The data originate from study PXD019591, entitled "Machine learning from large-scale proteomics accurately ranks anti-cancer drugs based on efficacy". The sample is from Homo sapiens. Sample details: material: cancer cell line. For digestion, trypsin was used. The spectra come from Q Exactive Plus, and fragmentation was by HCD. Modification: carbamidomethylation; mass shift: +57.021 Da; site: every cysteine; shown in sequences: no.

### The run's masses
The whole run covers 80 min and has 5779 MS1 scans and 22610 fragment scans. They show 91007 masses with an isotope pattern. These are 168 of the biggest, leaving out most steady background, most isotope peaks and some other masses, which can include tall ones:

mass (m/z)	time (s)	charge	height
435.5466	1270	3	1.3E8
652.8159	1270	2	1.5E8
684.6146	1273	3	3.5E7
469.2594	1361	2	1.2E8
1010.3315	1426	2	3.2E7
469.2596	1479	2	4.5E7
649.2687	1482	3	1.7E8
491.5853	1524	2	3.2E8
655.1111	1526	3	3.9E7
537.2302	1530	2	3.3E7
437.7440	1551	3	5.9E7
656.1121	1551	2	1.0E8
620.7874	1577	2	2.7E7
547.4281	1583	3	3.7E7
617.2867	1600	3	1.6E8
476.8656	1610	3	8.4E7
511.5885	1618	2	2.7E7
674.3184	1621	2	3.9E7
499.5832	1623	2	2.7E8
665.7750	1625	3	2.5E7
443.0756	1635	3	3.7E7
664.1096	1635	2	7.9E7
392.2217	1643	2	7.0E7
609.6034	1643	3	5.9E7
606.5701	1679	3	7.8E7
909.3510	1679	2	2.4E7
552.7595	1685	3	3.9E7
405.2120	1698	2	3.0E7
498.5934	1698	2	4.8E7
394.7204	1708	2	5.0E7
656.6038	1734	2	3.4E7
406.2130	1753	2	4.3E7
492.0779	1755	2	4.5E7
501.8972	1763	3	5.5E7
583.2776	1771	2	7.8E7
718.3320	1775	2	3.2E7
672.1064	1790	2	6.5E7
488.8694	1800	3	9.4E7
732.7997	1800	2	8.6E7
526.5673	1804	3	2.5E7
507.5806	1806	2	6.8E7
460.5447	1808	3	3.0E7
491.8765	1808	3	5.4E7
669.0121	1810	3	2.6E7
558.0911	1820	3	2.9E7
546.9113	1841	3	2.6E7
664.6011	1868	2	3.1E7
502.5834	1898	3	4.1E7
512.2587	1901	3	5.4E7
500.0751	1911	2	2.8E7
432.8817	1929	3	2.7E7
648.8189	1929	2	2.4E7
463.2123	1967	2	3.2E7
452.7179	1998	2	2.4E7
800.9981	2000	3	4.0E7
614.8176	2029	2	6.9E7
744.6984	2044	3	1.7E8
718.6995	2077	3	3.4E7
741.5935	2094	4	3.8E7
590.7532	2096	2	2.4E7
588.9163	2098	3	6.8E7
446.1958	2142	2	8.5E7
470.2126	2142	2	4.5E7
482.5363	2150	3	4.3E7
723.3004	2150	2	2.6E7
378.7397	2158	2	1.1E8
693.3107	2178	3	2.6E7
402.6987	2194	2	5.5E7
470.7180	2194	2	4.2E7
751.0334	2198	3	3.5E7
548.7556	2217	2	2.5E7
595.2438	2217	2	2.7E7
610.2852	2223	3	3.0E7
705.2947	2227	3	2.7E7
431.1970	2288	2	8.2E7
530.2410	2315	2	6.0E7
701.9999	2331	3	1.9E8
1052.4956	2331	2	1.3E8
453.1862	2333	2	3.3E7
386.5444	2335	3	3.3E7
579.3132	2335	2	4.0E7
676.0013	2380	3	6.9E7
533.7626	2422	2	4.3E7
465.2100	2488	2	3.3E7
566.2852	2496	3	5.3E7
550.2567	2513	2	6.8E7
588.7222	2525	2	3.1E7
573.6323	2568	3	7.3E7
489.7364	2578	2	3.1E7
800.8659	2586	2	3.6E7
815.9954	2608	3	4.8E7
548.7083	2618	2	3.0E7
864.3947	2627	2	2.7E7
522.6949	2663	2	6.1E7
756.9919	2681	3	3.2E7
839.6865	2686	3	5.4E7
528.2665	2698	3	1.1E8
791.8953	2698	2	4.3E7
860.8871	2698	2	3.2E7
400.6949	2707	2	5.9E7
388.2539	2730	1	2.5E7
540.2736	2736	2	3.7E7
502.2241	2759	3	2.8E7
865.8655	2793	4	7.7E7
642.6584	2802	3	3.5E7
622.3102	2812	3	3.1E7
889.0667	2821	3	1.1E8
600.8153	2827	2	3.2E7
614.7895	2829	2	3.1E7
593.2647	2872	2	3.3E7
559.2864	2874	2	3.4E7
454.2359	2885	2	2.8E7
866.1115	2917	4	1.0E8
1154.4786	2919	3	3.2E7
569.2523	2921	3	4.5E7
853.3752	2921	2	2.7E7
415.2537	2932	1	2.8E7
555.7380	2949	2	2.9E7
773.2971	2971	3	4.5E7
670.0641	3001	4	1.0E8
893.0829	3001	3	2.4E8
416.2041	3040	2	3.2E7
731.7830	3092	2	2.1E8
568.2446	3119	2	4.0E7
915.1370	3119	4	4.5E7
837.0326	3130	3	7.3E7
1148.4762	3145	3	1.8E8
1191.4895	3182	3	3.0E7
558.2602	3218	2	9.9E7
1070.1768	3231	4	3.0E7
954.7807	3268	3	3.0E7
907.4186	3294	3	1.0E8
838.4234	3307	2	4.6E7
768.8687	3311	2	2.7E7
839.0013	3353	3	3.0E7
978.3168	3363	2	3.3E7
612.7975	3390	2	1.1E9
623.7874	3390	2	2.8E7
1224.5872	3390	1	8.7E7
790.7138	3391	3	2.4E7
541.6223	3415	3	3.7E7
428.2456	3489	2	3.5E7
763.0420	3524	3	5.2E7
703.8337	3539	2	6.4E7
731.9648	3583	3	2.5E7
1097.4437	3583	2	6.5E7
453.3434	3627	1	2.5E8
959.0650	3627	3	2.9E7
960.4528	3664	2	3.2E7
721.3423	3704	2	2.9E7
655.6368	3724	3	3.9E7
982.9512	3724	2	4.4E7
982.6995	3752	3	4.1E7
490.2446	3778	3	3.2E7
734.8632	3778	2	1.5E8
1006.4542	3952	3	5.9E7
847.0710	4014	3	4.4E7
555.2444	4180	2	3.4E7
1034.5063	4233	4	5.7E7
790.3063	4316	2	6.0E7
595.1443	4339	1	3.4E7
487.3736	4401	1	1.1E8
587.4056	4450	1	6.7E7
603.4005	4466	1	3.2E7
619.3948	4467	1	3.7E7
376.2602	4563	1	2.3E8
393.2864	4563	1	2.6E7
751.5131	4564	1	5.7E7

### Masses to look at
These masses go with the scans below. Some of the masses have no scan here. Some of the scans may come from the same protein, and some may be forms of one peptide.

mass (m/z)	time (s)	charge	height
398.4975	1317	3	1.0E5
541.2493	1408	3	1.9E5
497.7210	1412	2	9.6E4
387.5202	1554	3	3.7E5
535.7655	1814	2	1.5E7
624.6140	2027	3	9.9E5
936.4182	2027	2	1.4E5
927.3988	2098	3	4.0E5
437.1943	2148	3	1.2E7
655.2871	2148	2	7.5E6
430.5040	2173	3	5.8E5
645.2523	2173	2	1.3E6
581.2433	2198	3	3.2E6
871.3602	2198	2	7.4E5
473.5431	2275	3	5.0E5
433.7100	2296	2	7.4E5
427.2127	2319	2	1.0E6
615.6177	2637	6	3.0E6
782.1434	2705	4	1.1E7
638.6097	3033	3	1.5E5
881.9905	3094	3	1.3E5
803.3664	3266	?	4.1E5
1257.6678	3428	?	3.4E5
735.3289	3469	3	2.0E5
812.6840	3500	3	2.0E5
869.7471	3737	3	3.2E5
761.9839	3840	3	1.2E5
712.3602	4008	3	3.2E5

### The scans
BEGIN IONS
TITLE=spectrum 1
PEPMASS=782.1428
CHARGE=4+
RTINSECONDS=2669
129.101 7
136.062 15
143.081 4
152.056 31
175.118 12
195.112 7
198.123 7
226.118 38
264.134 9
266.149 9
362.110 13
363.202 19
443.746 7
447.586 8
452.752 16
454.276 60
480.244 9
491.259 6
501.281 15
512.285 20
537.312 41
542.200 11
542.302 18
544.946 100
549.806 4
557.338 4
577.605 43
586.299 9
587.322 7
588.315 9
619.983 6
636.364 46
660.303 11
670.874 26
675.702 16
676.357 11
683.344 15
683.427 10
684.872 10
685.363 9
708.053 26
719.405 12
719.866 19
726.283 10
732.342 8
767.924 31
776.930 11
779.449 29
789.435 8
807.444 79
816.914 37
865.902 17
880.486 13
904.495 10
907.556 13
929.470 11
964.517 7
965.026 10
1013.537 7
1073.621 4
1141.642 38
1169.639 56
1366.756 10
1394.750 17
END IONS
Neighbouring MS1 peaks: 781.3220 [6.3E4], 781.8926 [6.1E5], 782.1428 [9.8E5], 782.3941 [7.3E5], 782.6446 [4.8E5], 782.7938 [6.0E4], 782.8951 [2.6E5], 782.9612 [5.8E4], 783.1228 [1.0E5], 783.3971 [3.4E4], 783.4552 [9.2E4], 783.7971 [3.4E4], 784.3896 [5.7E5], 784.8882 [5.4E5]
Proposed sequence: no confident match

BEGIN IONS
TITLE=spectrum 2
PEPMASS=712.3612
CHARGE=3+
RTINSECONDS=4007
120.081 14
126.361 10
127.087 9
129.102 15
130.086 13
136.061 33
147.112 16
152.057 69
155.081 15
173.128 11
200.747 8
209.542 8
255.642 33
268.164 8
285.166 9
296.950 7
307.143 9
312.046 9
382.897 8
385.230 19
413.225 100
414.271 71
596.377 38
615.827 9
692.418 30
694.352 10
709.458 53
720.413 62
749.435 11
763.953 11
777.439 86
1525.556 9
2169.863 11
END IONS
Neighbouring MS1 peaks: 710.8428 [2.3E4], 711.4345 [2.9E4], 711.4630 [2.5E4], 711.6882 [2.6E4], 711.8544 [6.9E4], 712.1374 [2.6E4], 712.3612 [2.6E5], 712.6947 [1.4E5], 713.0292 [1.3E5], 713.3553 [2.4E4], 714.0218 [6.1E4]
Proposed sequence: RQQPPLGPS[+79.9663]SSLLS[+79.9663]LPGLK
Est. probability: 35%
Alternative assignments: RQQPPLGPSS[+79.9663]SLLS[+79.9663]LPGLK (confidence 35%); RQQPPLGPSSS[+79.9663]LLS[+79.9663]LPGLK (confidence 25%)
Same sequence; the site is what is uncertain.
Protein: TBC1 domain family member 10B (TBC1D10B, Q4KMP7)
Ions assigned, taking the likeliest candidate: 127.09 internal GP-CO | 129.10 y1-H2O | 130.09 y1-NH3 | 147.11 y1 | 155.08 internal GP | 255.64 b4++ | 268.16 internal PLG | 285.17 b2 | 385.23 a3 | 413.23 b3 | 414.27 y4 | 596.38 y6-H3PO4 | 615.83 b12-H3PO4++ | 692.42 a6 | 694.35 y6 | 709.46 y7-H3PO4 | 720.41 b6 | 749.44 a7 | 777.44 b7

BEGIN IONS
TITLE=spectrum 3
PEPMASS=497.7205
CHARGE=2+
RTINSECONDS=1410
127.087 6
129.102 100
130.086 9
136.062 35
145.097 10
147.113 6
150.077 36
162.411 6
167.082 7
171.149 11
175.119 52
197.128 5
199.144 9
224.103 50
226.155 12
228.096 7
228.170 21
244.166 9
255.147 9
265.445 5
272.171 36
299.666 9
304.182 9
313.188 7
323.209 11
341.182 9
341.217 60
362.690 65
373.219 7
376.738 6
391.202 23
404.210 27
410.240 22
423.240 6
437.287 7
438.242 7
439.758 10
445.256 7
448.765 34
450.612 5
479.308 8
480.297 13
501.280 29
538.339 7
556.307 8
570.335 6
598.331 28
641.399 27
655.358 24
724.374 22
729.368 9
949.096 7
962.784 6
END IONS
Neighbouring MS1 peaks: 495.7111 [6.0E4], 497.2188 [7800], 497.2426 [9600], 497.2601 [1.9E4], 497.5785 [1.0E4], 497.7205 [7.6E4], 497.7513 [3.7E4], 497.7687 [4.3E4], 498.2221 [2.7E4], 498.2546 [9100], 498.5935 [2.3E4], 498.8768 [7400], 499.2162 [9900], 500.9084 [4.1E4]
Proposed sequence: ATS[+79.9663]GPQTPR
Est. probability: 95%
Alternative assignments: none found
Protein: Ras-related protein Rab-44 (RAB44, Q7Z6P3)
Ions assigned: 145.10 a2 | 175.12 y1 | 255.15 y2-NH3 | 272.17 y2 | 299.67 y5++ | 362.69 y7-H3PO4++ | 373.22 y3 | 501.28 y4 | 598.33 y5 | 655.36 y6 | 724.37 y7-H3PO4

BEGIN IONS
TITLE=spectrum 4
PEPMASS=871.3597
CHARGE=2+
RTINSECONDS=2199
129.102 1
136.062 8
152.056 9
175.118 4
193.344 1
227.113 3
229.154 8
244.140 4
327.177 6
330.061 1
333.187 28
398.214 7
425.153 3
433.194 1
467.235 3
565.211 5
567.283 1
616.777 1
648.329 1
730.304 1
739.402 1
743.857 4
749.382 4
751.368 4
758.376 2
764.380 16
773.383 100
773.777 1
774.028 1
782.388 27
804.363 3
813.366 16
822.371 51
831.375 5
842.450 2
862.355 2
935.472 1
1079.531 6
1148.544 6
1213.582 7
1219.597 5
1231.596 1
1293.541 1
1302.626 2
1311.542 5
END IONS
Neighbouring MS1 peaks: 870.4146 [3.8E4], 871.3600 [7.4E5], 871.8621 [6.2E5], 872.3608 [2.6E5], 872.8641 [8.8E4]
Proposed sequence: SRT[+79.9663]AS[+79.9663]GSSVTSLDGTR
Est. probability: 90%
Alternative assignments: S[+79.9663]RTAS[+79.9663]GSSVTSLDGTR (confidence 5%)
Same sequence; the site is what is uncertain.
Protein: Protein NDRG1 (NDRG1, Q92597)
Ions assigned, taking the likeliest candidate: 175.12 y1 | 227.11 b2-NH3 | 244.14 b2 | 327.18 b3-H3PO4 | 333.19 y3 | 398.21 b4-H3PO4 | 425.15 b3 | 565.21 b5-H3PO4 | 648.33 y6 | 749.38 y7 | 822.37 prec-H3PO4++ | 862.36 prec-H2O++ | 935.47 y9 | 1079.53 y11 | 1148.54 y12-H3PO4 | 1219.60 y13-H3PO4

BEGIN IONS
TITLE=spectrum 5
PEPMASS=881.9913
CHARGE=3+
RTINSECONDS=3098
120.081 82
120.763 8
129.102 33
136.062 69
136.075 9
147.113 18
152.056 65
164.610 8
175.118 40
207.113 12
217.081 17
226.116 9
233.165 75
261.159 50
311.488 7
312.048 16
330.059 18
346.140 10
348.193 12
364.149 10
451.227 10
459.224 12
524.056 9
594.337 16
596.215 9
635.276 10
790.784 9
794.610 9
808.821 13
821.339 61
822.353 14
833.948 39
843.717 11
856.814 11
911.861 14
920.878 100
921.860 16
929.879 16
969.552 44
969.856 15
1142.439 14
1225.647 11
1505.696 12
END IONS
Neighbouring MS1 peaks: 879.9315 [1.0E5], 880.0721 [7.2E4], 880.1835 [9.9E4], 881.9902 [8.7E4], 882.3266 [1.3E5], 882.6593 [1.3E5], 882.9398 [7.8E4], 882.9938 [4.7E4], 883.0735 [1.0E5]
Proposed sequence: IFSEMPEGESAQHS[+79.9663]DGES[+79.9663]DFER
Est. probability: 80%
Alternative assignments: IFSEMPEGES[+79.9663]AQHSDGES[+79.9663]DFER (confidence 10%)
Same sequence; the site is what is uncertain.
Protein: Zinc finger and SCAN domain-containing protein 2 (ZSCAN2, Q7Z7L9)
Ions assigned, taking the likeliest candidate: 120.08 imm. F | 175.12 y1 | 226.12 y3++ | 233.17 a2 | 261.16 b2 | 346.14 internal FSE-H2O | 348.19 b3 | 364.15 internal FSE | 451.23 y3 | 459.22 b4-H2O | 635.28 y5-H3PO4 | 821.34 y7-H3PO4 | 856.81 y15-H3PO4++ | 969.86 y17-H3PO4++

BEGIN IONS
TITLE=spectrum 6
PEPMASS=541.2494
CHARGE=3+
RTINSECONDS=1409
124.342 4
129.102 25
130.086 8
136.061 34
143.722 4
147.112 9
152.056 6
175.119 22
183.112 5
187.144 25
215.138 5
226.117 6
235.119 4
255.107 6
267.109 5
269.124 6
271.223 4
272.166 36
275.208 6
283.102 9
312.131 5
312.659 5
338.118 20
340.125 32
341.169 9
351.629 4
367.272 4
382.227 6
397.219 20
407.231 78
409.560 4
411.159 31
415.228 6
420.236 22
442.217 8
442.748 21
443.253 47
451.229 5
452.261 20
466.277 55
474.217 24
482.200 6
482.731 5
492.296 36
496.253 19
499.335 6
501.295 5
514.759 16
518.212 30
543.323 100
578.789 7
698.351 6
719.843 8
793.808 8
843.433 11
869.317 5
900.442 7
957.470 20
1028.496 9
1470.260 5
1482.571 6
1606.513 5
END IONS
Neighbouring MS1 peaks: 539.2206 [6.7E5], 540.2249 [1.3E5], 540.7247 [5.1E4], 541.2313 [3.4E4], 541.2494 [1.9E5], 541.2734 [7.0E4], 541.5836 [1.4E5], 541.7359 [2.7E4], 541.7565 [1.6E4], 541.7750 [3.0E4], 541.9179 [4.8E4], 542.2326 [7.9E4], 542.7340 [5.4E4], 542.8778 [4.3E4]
Proposed sequence: LS[+79.9663]GGAGAAGGGGADPGNKK
Est. probability: 99%
Alternative assignments: none found
Protein: Transcriptional repressor protein YY1 (YY1, P25490)
Ions assigned: 129.10 y1-H2O | 130.09 y1-NH3 | 147.11 y1 | 183.11 b2-H3PO4 | 269.12 internal PGN | 272.17 y5++ | 275.21 y2 | 397.22 internal PGNK | 442.22 y10-NH3++ | 496.25 b7-H3PO4 | 514.76 y12++ | 543.32 y5 | 578.79 y14++ | 843.43 y9 | 900.44 y10 | 957.47 y11 | 1028.50 y12

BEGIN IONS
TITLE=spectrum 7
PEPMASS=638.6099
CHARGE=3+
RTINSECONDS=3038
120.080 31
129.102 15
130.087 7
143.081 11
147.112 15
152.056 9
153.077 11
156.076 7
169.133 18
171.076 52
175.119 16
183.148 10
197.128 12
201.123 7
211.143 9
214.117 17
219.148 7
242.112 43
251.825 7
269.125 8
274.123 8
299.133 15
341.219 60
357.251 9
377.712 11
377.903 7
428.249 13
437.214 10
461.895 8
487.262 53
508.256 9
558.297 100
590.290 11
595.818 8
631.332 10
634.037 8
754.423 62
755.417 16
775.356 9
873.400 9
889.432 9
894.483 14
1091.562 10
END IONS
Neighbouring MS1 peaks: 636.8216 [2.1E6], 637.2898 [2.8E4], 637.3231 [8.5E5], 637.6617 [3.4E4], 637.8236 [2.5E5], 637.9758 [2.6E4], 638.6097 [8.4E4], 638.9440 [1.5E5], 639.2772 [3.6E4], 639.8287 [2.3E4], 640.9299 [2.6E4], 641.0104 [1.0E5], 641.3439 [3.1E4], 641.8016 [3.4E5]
Proposed sequence: [+42.0106]-AGAGSAAVS[+79.9663]GAGT[+79.9663]PVAGPTGR
Est. probability: 70%
Alternative assignments: [+42.0106]-AGAGS[+79.9663]AAVSGAGT[+79.9663]PVAGPTGR (confidence 15%); another sequence or form (confidence 15%)
Same sequence; the site is what is uncertain.
Protein: SNARE-associated protein Snapin (SNAPIN, O95295)
Ions assigned, taking the likeliest candidate: 143.08 a2 | 169.13 internal PV-CO | 171.08 b2 | 175.12 y1 | 197.13 internal PV | 214.12 a3 | 242.11 b3 | 299.13 b4 | 377.71 y8++ | 487.26 y5 | 558.30 y6 | 754.42 y8 | 894.48 y10-H3PO4

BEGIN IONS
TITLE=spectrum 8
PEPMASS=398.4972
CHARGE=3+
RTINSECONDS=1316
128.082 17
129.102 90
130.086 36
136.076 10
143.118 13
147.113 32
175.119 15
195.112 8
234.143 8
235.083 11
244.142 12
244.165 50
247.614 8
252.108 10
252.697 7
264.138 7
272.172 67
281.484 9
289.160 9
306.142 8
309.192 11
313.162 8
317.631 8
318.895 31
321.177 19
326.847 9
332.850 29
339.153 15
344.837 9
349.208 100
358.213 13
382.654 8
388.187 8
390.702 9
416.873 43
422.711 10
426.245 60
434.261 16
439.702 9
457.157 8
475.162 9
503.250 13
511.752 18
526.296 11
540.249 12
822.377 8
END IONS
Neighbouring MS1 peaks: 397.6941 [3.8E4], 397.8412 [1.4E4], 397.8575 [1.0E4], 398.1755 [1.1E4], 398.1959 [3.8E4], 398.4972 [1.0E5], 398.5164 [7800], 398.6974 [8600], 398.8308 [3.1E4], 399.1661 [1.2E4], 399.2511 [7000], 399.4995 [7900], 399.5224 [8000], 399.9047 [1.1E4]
Proposed sequence: NHS[+79.9663]M[+15.9949]GHISSK
Est. probability: 99%
Alternative assignments: none found
Protein: WD repeat-containing protein 20 (WDR20, Q8TBZ3)
Ions assigned: 129.10 y1-H2O | 130.09 y1-NH3 | 147.11 y1 | 234.14 y2 | 235.08 b2-NH3 | 252.11 b2 | 321.18 y3 | 388.19 y7++ | 434.26 y4

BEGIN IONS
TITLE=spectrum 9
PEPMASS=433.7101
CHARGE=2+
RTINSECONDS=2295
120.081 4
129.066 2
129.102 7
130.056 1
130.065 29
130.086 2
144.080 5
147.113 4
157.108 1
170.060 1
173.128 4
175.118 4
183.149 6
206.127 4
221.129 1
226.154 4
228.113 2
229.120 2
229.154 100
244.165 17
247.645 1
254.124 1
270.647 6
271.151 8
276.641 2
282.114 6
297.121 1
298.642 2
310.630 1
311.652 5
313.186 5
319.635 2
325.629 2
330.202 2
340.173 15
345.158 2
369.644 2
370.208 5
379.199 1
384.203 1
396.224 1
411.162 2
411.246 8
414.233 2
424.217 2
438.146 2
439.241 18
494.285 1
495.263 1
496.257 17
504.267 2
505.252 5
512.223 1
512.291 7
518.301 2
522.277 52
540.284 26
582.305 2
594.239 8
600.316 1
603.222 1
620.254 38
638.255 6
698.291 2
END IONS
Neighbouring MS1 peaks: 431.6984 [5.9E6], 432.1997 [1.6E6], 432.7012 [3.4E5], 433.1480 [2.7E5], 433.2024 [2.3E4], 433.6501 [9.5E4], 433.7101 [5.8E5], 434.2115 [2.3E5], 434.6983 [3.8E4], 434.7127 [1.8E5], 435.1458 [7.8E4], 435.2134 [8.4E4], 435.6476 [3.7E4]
Proposed sequence: RNS[+79.9663]VTPL
Est. probability: 95%
Alternative assignments: none found
Protein: 6-phosphofructo-2-kinase/fructose-2,6-bisphosphatase 3 (PFKFB3, Q16875)
Ions assigned: 229.15 y2 | 254.12 b2-NH3 | 270.65 b5-H3PO4++ | 271.15 b2 | 310.63 b5-H2O++ | 319.64 b5++ | 330.20 y3 | 340.17 b3-H3PO4 | 438.15 b3 | 439.24 b4-H3PO4 | 540.28 b5-H3PO4 | 620.25 b5-H2O | 638.26 b5

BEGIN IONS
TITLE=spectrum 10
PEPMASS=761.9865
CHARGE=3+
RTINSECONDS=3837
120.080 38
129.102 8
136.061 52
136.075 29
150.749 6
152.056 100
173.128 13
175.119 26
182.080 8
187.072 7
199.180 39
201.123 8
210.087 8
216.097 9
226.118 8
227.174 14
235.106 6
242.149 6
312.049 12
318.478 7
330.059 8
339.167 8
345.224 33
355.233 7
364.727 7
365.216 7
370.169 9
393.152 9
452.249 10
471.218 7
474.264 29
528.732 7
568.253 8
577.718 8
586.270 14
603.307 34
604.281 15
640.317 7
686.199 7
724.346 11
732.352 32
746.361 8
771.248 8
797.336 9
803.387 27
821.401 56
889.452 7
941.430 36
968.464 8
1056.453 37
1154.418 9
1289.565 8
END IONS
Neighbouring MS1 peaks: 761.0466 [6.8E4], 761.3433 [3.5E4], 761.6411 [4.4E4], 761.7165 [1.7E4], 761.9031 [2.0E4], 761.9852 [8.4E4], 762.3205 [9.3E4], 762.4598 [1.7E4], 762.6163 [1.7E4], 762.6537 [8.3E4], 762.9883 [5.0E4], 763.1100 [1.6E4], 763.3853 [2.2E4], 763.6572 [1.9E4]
Proposed sequence: ILQSQDFSLDS[+79.9663]S[+79.9663]AEEEGLR
Est. probability: 80%
Alternative assignments: ILQSQDFS[+79.9663]LDSS[+79.9663]AEEEGLR (confidence 5%); ILQSQDFS[+79.9663]LDS[+79.9663]SAEEEGLR (confidence 5%)
Same sequence; the site is what is uncertain.
Protein: EEIG family member 2 (EEIG2, Q5T8I3)
Ions assigned, taking the likeliest candidate: 120.08 imm. F | 175.12 y1 | 199.18 a2 | 227.17 b2 | 345.22 y3 | 355.23 b3 | 474.26 y4 | 577.72 y10-H3PO4++ | 603.31 y5 | 732.35 y6 | 803.39 y7

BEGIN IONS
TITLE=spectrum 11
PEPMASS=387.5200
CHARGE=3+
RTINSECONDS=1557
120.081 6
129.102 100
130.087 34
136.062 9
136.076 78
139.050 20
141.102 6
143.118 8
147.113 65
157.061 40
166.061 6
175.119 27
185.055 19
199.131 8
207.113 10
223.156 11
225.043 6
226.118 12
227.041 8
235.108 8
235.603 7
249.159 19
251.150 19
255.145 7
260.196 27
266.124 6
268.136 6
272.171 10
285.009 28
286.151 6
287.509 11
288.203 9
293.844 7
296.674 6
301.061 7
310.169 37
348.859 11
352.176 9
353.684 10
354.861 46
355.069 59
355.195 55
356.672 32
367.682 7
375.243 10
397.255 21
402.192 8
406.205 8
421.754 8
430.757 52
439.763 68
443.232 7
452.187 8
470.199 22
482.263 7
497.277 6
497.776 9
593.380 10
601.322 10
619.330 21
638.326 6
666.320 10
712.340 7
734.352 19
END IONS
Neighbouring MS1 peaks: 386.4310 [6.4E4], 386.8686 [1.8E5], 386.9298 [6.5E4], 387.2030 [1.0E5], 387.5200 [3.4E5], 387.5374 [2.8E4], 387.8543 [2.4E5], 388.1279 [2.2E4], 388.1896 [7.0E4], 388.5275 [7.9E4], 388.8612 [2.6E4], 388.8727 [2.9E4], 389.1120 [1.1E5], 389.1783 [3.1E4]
Proposed sequence: S[+79.9663]DERPVHIK
Est. probability: 99%
Alternative assignments: none found
Protein: E3 ubiquitin-protein ligase TRIM33 (TRIM33, Q9UPN9)
Ions assigned: 129.10 y1-H2O | 130.09 y1-NH3 | 147.11 y1 | 185.06 b2-H3PO4 | 199.13 y3++ | 235.60 b4-H3PO4++ | 260.20 y2 | 354.86 prec-H3PO4+++ | 355.20 prec-H3PO4+++ M+1 | 375.24 y6++ | 397.26 y3 | 402.19 b7-H3PO4++ | 430.76 y7-H2O++ | 439.76 y7++ | 470.20 b4-H3PO4 | 497.28 y8++ | 593.38 y5 | 666.32 b6-H3PO4

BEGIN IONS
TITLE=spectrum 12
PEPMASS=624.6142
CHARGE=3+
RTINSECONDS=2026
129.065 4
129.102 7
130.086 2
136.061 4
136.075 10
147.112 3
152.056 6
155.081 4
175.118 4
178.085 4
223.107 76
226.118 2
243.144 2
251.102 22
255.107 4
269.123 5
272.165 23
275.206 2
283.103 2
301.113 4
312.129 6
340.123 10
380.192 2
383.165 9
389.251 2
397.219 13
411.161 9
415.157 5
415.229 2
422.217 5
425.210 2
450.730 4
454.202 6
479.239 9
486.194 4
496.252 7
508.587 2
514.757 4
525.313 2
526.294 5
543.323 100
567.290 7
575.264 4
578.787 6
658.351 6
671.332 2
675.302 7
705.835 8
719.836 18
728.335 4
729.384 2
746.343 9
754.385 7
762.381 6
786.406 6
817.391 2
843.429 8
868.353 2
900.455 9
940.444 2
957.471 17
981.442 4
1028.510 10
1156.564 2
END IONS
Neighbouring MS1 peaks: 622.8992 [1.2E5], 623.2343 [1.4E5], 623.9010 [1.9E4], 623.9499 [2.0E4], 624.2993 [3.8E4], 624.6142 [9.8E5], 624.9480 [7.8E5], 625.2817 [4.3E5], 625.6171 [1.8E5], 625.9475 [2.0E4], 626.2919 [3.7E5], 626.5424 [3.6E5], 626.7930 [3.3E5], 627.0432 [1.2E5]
Relative to scan 6, this peptide measures about 250.09 Da heavier. Shared peaks include scan 6's y5, y5++, y9, y10, y11, y12, y12++ and y14++.
Proposed sequence: SYLS[+79.9663]GGAGAAGGGGADPGNKK
Est. probability: 99%
Alternative assignments: none found
Protein: Transcriptional repressor protein YY1 (YY1, P25490)
Ions assigned: 129.07 internal GA | 129.10 y1-H2O | 130.09 y1-NH3 | 136.08 imm. Y | 147.11 y1 | 155.08 internal PG | 223.11 a2 | 243.14 internal NK | 251.10 b2 | 269.12 internal PGN | 272.17 y5++ | 275.21 y2 | 301.11 internal GGAD | 389.25 y3 | 397.22 internal PGNK | 422.22 y9++ | 450.73 y10++ | 479.24 y11++ | 514.76 y12++ | 526.29 y5-NH3 | 543.32 y5 | 578.79 y14++ | 658.35 y6 | 671.33 y17++ | 675.30 b8-H3PO4 | 705.84 y18-H3PO4++ | 729.38 y7 | 746.34 b9-H3PO4 | 762.38 y19-H3PO4++ | 786.41 y8 | 843.43 y9 | 900.46 y10 | 940.44 y11-NH3 | 957.47 y11 | 1028.51 y12 | 1156.56 y14

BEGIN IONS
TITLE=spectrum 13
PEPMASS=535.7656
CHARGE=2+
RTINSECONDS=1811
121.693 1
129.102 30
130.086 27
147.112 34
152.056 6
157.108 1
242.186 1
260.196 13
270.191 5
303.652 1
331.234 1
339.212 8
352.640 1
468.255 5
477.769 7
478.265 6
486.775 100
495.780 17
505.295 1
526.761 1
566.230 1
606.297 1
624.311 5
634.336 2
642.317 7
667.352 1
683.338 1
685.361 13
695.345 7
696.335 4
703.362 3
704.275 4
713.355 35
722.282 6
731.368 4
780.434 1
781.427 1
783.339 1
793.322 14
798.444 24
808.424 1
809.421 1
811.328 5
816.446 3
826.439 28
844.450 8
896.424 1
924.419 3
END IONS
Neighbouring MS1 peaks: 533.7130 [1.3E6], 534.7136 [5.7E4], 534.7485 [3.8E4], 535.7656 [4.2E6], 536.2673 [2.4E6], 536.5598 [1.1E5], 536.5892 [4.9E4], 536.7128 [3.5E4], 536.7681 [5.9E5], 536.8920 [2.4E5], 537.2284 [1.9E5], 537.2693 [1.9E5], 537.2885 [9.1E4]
Proposed sequence: RLS[+79.9663]ESSALK
Est. probability: 99%
Alternative assignments: none found
Protein: ATPase WRNIP1 (WRNIP1, Q96S55)
Ions assigned: 129.10 y1-H2O | 130.09 y1-NH3 | 147.11 y1 | 242.19 y2-H2O | 260.20 y2 | 270.19 b2 | 331.23 y3 | 339.21 b3-H3PO4 | 468.26 b4-H3PO4 | 486.78 prec-H3PO4++ | 505.30 y5 | 526.76 prec-H2O++ | 566.23 b4 | 634.34 y6 | 642.32 b6-H3PO4 | 703.36 y7-H3PO4 | 713.36 b7-H3PO4 | 722.28 b6-H2O | 783.34 a7 | 793.32 b7-H2O | 811.33 b7 | 816.45 y8-H3PO4 | 826.44 b8-H3PO4 | 896.42 a8 | 924.42 b8

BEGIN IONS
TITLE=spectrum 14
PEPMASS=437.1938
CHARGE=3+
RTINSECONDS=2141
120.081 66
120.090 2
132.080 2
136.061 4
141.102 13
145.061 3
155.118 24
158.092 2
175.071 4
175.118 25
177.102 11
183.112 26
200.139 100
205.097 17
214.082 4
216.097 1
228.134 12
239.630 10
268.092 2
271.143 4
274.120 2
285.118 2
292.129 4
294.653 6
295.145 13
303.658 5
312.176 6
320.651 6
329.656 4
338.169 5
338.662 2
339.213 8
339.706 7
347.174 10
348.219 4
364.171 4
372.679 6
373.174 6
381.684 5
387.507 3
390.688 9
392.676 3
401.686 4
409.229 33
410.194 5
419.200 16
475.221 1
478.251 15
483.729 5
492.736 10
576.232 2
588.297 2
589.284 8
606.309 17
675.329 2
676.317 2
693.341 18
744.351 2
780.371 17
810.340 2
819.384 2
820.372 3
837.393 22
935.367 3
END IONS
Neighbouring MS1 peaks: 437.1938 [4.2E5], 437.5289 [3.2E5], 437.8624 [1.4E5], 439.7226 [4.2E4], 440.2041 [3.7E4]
Proposed sequence: NIFGSSQS[+79.9663]PHR
Est. probability: 99%
Alternative assignments: none found
Protein: Ras-related protein Rab-44 (RAB44, Q7Z6P3)
Ions assigned: 120.08 imm. F | 145.06 internal GS | 158.09 y1-NH3 | 175.07 internal SS | 175.12 y1 | 177.10 internal FG-CO | 200.14 a2 | 205.10 internal FG | 216.10 internal SQ | 228.13 b2 | 239.63 y4-H3PO4++ | 274.12 internal FGS-H2O | 292.13 internal FGS | 303.66 y5-H3PO4++ | 312.18 y2 | 347.17 y6-H3PO4++ | 390.69 y7-H3PO4++ | 409.23 y3 | 419.20 y8-H3PO4++ | 478.25 y4-H3PO4 | 492.74 y9-H3PO4++ | 576.23 y4 | 606.31 y5-H3PO4 | 693.34 y6-H3PO4 | 780.37 y7-H3PO4 | 837.39 y8-H3PO4 | 935.37 y8

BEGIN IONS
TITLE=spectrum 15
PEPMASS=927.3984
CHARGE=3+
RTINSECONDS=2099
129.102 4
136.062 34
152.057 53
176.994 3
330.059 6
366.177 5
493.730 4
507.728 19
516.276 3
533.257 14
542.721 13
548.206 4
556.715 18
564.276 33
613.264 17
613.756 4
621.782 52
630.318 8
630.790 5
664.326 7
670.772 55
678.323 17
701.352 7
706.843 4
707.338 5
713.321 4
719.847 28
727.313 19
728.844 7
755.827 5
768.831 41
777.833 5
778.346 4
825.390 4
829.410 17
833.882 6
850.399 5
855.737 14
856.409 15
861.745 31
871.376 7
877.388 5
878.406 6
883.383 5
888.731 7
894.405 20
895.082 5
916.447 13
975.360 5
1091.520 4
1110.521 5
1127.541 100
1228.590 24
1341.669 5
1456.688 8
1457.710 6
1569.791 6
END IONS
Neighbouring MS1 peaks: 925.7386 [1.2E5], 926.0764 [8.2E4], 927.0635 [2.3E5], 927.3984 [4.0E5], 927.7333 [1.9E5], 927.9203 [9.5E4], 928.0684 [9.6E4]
Proposed sequence: S[+79.9663]RSHTS[+79.9663]EGAHLDITPNSGAAGNSAGPK at M+1
Est. probability: 35%
Alternative assignments: S[+79.9663]RS[+79.9663]HTSEGAHLDITPNSGAAGNSAGPK at M+1 (confidence 20%); S[+79.9663]RSHT[+79.9663]SEGAHLDITPNSGAAGNSAGPK at M+1 (confidence 15%); SRS[+79.9663]HTS[+79.9663]EGAHLDITPNSGAAGNSAGPK at M+1 (confidence 10%); another sequence or form (confidence 20%)
Same sequence; the site is what is uncertain.
Protein: Protein NDRG1 (NDRG1, Q92597), if the peptide is right
Ions assigned, taking the likeliest candidate: 129.10 y1-H2O | 366.18 internal HLD | 548.21 b4 | 556.72 b10-H3PO4++ | 564.28 y13++ | 613.26 b11-H3PO4++ | 630.32 y7 | 670.77 b12-H3PO4++ | 701.35 y8 | 719.85 y16-H2O++ | 727.31 b13-H3PO4++ | 728.84 y16++ | 777.83 b14-H3PO4++ | 829.41 y10 | 883.38 b16-H3PO4++ | 894.41 prec-H3PO4+++ | 916.45 y11 | 975.36 b9-H3PO4 | 1110.52 y13-NH3 | 1127.54 y13 | 1228.59 y14 | 1341.67 y15 | 1456.69 y16 | 1569.79 y17

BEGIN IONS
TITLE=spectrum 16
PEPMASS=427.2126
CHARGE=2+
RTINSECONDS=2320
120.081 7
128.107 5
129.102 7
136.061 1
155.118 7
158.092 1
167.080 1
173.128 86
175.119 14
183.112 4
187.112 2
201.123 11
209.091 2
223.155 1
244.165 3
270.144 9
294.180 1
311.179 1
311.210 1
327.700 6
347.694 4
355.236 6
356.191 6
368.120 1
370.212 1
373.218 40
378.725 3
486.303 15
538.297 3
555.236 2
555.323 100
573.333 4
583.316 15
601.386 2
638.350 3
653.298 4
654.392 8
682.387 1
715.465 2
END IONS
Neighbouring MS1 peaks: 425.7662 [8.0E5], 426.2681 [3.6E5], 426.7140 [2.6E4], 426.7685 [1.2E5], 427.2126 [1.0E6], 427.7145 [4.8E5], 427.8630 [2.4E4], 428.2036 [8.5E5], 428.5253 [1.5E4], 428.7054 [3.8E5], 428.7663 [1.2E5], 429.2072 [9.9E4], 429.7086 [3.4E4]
Proposed sequence: TVS[+79.9663]LPTR
Est. probability: 99%
Alternative assignments: none found
Protein: Kinesin-like protein KIF21B (KIF21B, O75037)
Ions assigned: 158.09 y1-NH3 | 173.13 a2 | 175.12 y1 | 183.11 b2-H2O | 201.12 b2 | 270.14 b3-H3PO4 | 327.70 y6-H3PO4++ | 356.19 y3-NH3 | 368.12 b3 | 373.22 y3 | 486.30 y4 | 555.32 y5-H3PO4 | 653.30 y5 | 654.39 y6-H3PO4

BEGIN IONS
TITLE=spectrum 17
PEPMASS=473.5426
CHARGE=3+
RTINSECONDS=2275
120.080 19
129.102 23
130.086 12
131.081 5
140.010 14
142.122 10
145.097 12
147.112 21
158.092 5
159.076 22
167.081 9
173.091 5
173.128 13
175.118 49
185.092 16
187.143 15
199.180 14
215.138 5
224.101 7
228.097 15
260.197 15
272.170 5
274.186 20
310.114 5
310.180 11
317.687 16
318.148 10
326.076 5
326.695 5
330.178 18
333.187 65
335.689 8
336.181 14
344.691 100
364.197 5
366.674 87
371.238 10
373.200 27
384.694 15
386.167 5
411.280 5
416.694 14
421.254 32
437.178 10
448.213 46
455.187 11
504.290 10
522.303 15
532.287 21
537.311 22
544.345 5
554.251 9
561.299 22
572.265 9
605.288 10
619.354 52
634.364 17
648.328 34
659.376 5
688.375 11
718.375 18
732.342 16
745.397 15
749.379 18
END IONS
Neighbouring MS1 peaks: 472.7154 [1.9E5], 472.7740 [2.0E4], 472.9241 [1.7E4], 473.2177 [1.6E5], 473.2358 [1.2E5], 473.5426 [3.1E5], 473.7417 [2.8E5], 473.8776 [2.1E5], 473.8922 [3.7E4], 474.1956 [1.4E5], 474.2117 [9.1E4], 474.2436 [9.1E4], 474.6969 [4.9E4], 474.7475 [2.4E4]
Proposed sequence: TAS[+79.9663]GSSVTSLDGTR
Est. probability: 45%
Alternative assignments: TASGS[+79.9663]SVTSLDGTR (confidence 30%); TASGSS[+79.9663]VTSLDGTR (confidence 20%)
Same sequence; the site is what is uncertain.
Protein: Protein NDRG1 (NDRG1, Q92597)
Ions assigned, taking the likeliest candidate: 145.10 a2 | 158.09 y1-NH3 | 173.09 b2 | 175.12 y1 | 333.19 y3 | 366.67 y7-NH3++ | 386.17 b5-H3PO4 | 448.21 y4 | 561.30 y5 | 572.27 b7-H3PO4 | 648.33 y6 | 749.38 y7

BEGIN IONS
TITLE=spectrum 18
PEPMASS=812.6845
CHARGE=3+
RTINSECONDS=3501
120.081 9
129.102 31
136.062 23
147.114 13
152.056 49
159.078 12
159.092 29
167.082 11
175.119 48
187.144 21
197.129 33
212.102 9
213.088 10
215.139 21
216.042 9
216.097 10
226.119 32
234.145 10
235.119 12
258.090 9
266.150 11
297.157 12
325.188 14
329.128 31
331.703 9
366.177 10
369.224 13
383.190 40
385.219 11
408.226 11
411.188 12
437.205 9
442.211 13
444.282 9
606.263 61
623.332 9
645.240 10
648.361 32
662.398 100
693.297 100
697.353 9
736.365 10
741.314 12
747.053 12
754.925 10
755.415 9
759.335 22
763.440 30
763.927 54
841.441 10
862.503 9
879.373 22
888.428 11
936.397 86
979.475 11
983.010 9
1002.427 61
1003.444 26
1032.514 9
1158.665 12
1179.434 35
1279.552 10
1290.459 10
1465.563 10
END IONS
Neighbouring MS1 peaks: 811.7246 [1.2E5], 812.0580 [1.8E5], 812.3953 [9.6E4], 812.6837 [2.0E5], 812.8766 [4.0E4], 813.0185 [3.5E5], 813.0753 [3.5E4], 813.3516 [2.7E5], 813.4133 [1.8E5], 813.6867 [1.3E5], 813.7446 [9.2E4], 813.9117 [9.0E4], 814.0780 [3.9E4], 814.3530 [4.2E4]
Proposed sequence: LTESPCALVASQY[+79.9663]GWSGNMER
Est. probability: 90%
Alternative assignments: none found
Protein: Endoplasmin (HSP90B1, P14625)
Ions assigned: 159.09 imm. W | 175.12 y1 | 187.14 a2 | 197.13 b2-H2O | 215.14 b2 | 216.04 imm. Y(ph) | 329.13 internal PCA | 442.21 internal PCAL | 606.26 y5 | 645.24 y10-H2O++ | 693.30 y6 | 741.31 b7-H2O | 759.34 b7 | 879.37 y7 | 936.40 y8 | 1179.43 y9 | 1290.46 y10-NH3 | 1465.56 y12

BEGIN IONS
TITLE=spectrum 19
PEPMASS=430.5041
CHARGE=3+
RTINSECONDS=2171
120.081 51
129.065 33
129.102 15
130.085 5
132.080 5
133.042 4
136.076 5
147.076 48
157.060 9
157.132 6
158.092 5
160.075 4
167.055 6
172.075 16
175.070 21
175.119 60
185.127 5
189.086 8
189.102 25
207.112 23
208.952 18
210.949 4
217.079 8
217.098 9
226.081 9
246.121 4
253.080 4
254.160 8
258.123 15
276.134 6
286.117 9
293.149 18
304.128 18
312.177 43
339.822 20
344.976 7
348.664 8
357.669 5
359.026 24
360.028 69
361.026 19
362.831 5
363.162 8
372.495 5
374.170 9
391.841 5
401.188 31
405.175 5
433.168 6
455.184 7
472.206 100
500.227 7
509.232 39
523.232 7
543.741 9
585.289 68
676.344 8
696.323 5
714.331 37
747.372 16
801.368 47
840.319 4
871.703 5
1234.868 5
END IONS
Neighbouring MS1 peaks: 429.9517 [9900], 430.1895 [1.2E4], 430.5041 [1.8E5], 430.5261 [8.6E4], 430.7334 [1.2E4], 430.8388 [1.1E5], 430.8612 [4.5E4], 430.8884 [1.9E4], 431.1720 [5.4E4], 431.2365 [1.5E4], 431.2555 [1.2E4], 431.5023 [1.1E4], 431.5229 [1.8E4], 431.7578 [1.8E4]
Proposed sequence: SSS[+79.9663]FSELCHR
Est. probability: 95%
Alternative assignments: none found
Protein: EEIG family member 2 (EEIG2, Q5T8I3)
Ions assigned: 120.08 imm. F | 133.04 imm. C(cam) | 147.08 a2 | 157.06 b2-H2O | 158.09 y1-NH3 | 175.07 b2 | 175.12 y1 | 189.09 internal SE-CO | 217.08 internal SE | 293.15 y4++ | 312.18 y2 | 348.66 y5-H2O++ | 357.67 y5++ | 401.19 y6++ | 455.18 y3-NH3 | 472.21 y3 | 509.23 y8-H3PO4++ | 585.29 y4 | 696.32 y5-H2O | 714.33 y5 | 801.37 y6

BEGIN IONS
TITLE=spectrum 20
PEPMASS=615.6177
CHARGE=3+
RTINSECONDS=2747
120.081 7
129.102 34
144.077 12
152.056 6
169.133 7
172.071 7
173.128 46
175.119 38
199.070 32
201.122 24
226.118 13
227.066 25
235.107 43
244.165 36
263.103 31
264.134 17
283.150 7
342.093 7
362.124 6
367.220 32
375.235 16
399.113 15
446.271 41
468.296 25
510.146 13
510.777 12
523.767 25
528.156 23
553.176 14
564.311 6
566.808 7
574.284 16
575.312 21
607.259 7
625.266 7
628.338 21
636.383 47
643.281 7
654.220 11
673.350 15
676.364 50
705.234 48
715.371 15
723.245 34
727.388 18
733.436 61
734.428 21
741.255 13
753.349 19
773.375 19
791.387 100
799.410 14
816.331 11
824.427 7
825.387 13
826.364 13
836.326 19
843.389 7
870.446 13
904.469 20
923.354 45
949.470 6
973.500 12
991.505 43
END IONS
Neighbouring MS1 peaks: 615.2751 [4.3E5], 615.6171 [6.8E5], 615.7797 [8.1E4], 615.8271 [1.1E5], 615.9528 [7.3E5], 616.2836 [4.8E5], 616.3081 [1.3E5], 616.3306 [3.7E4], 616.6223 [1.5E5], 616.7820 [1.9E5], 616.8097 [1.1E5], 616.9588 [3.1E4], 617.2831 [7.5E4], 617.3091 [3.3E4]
Proposed sequence: RGS[+79.9663]GDTSISIDTEASIR
Est. probability: 98%
Alternative assignments: none found
Protein: Leucine-rich repeat flightless-interacting protein 1 (LRRFIP1, Q32MZ4)
Ions assigned: 175.12 y1 | 283.15 b3-H3PO4 | 362.12 b7-H2O++ | 375.24 y3 | 446.27 y4 | 553.18 b5 | 575.31 y5 | 643.28 b7-H3PO4 | 654.22 b6 | 676.36 y6 | 723.25 b7-H2O | 741.26 b7 | 773.38 y7-H2O | 791.39 y7 | 836.33 b8-H2O | 843.39 b9-H3PO4 | 904.47 y8 | 923.35 b9-H2O | 973.50 y9-H2O | 991.51 y9

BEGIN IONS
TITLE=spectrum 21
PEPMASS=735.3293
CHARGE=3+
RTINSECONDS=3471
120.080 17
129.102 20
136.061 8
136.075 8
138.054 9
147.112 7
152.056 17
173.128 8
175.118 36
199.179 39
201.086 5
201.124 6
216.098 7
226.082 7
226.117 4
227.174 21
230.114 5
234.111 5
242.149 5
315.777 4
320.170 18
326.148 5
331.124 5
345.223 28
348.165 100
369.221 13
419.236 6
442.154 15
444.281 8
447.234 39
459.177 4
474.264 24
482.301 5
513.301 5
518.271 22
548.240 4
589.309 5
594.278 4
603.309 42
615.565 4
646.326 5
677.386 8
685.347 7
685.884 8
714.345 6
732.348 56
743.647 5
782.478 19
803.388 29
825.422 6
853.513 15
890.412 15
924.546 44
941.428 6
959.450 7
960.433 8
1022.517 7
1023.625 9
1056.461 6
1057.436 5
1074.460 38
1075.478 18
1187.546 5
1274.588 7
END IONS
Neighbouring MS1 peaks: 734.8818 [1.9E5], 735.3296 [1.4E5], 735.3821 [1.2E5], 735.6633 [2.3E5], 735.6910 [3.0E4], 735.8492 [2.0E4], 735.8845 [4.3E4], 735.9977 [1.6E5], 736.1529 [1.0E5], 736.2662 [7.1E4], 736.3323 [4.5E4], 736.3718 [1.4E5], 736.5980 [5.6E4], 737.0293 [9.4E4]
Proposed sequence: ILQSQDFSLDS[+79.9663]SAEEEGLR
Est. probability: 98%
Alternative assignments: none found
Protein: EEIG family member 2 (EEIG2, Q5T8I3)
Ions assigned: 120.08 imm. F | 173.13 internal SL-CO | 175.12 y1 | 199.18 a2 | 201.09 internal AE | 201.12 internal SL | 216.10 internal QS | 227.17 b2 | 242.15 internal LQ | 331.12 internal SQD | 345.22 y3 | 474.26 y4 | 594.28 y11-H3PO4++ | 603.31 y5 | 685.35 b6 | 714.35 y6-H2O | 732.35 y6 | 803.39 y7 | 890.41 y8 | 1074.46 y10-H3PO4 | 1187.55 y11-H3PO4 | 1274.59 y12-H3PO4

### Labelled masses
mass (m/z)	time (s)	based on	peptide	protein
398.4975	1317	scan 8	NHS[+79.9663]M[+15.9949]GHISSK	WDR20
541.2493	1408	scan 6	LS[+79.9663]GGAGAAGGGGADPGNKK	YY1
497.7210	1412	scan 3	ATS[+79.9663]GPQTPR	RAB44
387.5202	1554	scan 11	S[+79.9663]DERPVHIK	TRIM33
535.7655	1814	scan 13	RLS[+79.9663]ESSALK	WRNIP1
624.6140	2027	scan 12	SYLS[+79.9663]GGAGAAGGGGADPGNKK	YY1
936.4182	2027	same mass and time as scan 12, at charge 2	SYLS[+79.9663]GGAGAAGGGGADPGNKK	YY1
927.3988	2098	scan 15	S[+79.9663]RSHTS[+79.9663]EGAHLDITPNSGAAGNSAGPK at M+1 (only a guess)	NDRG1, if the peptide is right
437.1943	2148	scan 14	NIFGSSQS[+79.9663]PHR	RAB44
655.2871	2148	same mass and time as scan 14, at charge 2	NIFGSSQS[+79.9663]PHR	RAB44
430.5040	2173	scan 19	SSS[+79.9663]FSELCHR	EEIG2
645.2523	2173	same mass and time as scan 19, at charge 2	SSS[+79.9663]FSELCHR	EEIG2
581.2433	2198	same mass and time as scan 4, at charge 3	SRT[+79.9663]AS[+79.9663]GSSVTSLDGTR (site uncertain)	NDRG1
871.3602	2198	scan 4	SRT[+79.9663]AS[+79.9663]GSSVTSLDGTR (site uncertain)	NDRG1
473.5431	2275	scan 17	TAS[+79.9663]GSSVTSLDGTR (site uncertain)	NDRG1
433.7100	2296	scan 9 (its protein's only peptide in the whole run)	RNS[+79.9663]VTPL	PFKFB3 (rests on one peptide)
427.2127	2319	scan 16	TVS[+79.9663]LPTR	KIF21B
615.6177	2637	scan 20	RGS[+79.9663]GDTSISIDTEASIR	LRRFIP1
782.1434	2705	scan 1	unknown	-
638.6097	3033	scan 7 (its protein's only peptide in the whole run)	[+42.0106]-AGAGSAAVS[+79.9663]GAGT[+79.9663]PVAGPTGR (site uncertain)	SNAPIN (rests on one peptide)
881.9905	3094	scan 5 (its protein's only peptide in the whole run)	IFSEMPEGESAQHS[+79.9663]DGES[+79.9663]DFER (site uncertain)	ZSCAN2 (rests on one peptide)
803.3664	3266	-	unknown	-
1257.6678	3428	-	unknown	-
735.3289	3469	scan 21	ILQSQDFSLDS[+79.9663]SAEEEGLR	EEIG2
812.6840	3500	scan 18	LTESPCALVASQY[+79.9663]GWSGNMER	HSP90B1
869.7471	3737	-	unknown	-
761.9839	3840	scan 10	ILQSQDFSLDS[+79.9663]S[+79.9663]AEEEGLR (site uncertain)	EEIG2
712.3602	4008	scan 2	RQQPPLGPS[+79.9663]SSLLS[+79.9663]LPGLK (site uncertain)	TBC1D10B

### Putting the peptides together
- Scans 3 and 14: 2 peptides of Ras-related protein Rab-44 (RAB44, Q7Z6P3). These scans cover residues 108-118 and 397-405 of its 1021 residues.
- Scans 4 and 17: 2 peptides of Protein NDRG1 (NDRG1, Q92597). These scans cover residues 326-341 of its 394 residues. Scan 15 may belong here too.
- Scans 6 and 12: 2 peptides of Transcriptional repressor protein YY1 (YY1, P25490). These scans cover residues 184-204 of its 414 residues.
- Scans 10, 19 and 21: 2 peptides of EEIG family member 2 (EEIG2, Q5T8I3). These scans cover residues 226-235 and 310-328 of its 360 residues.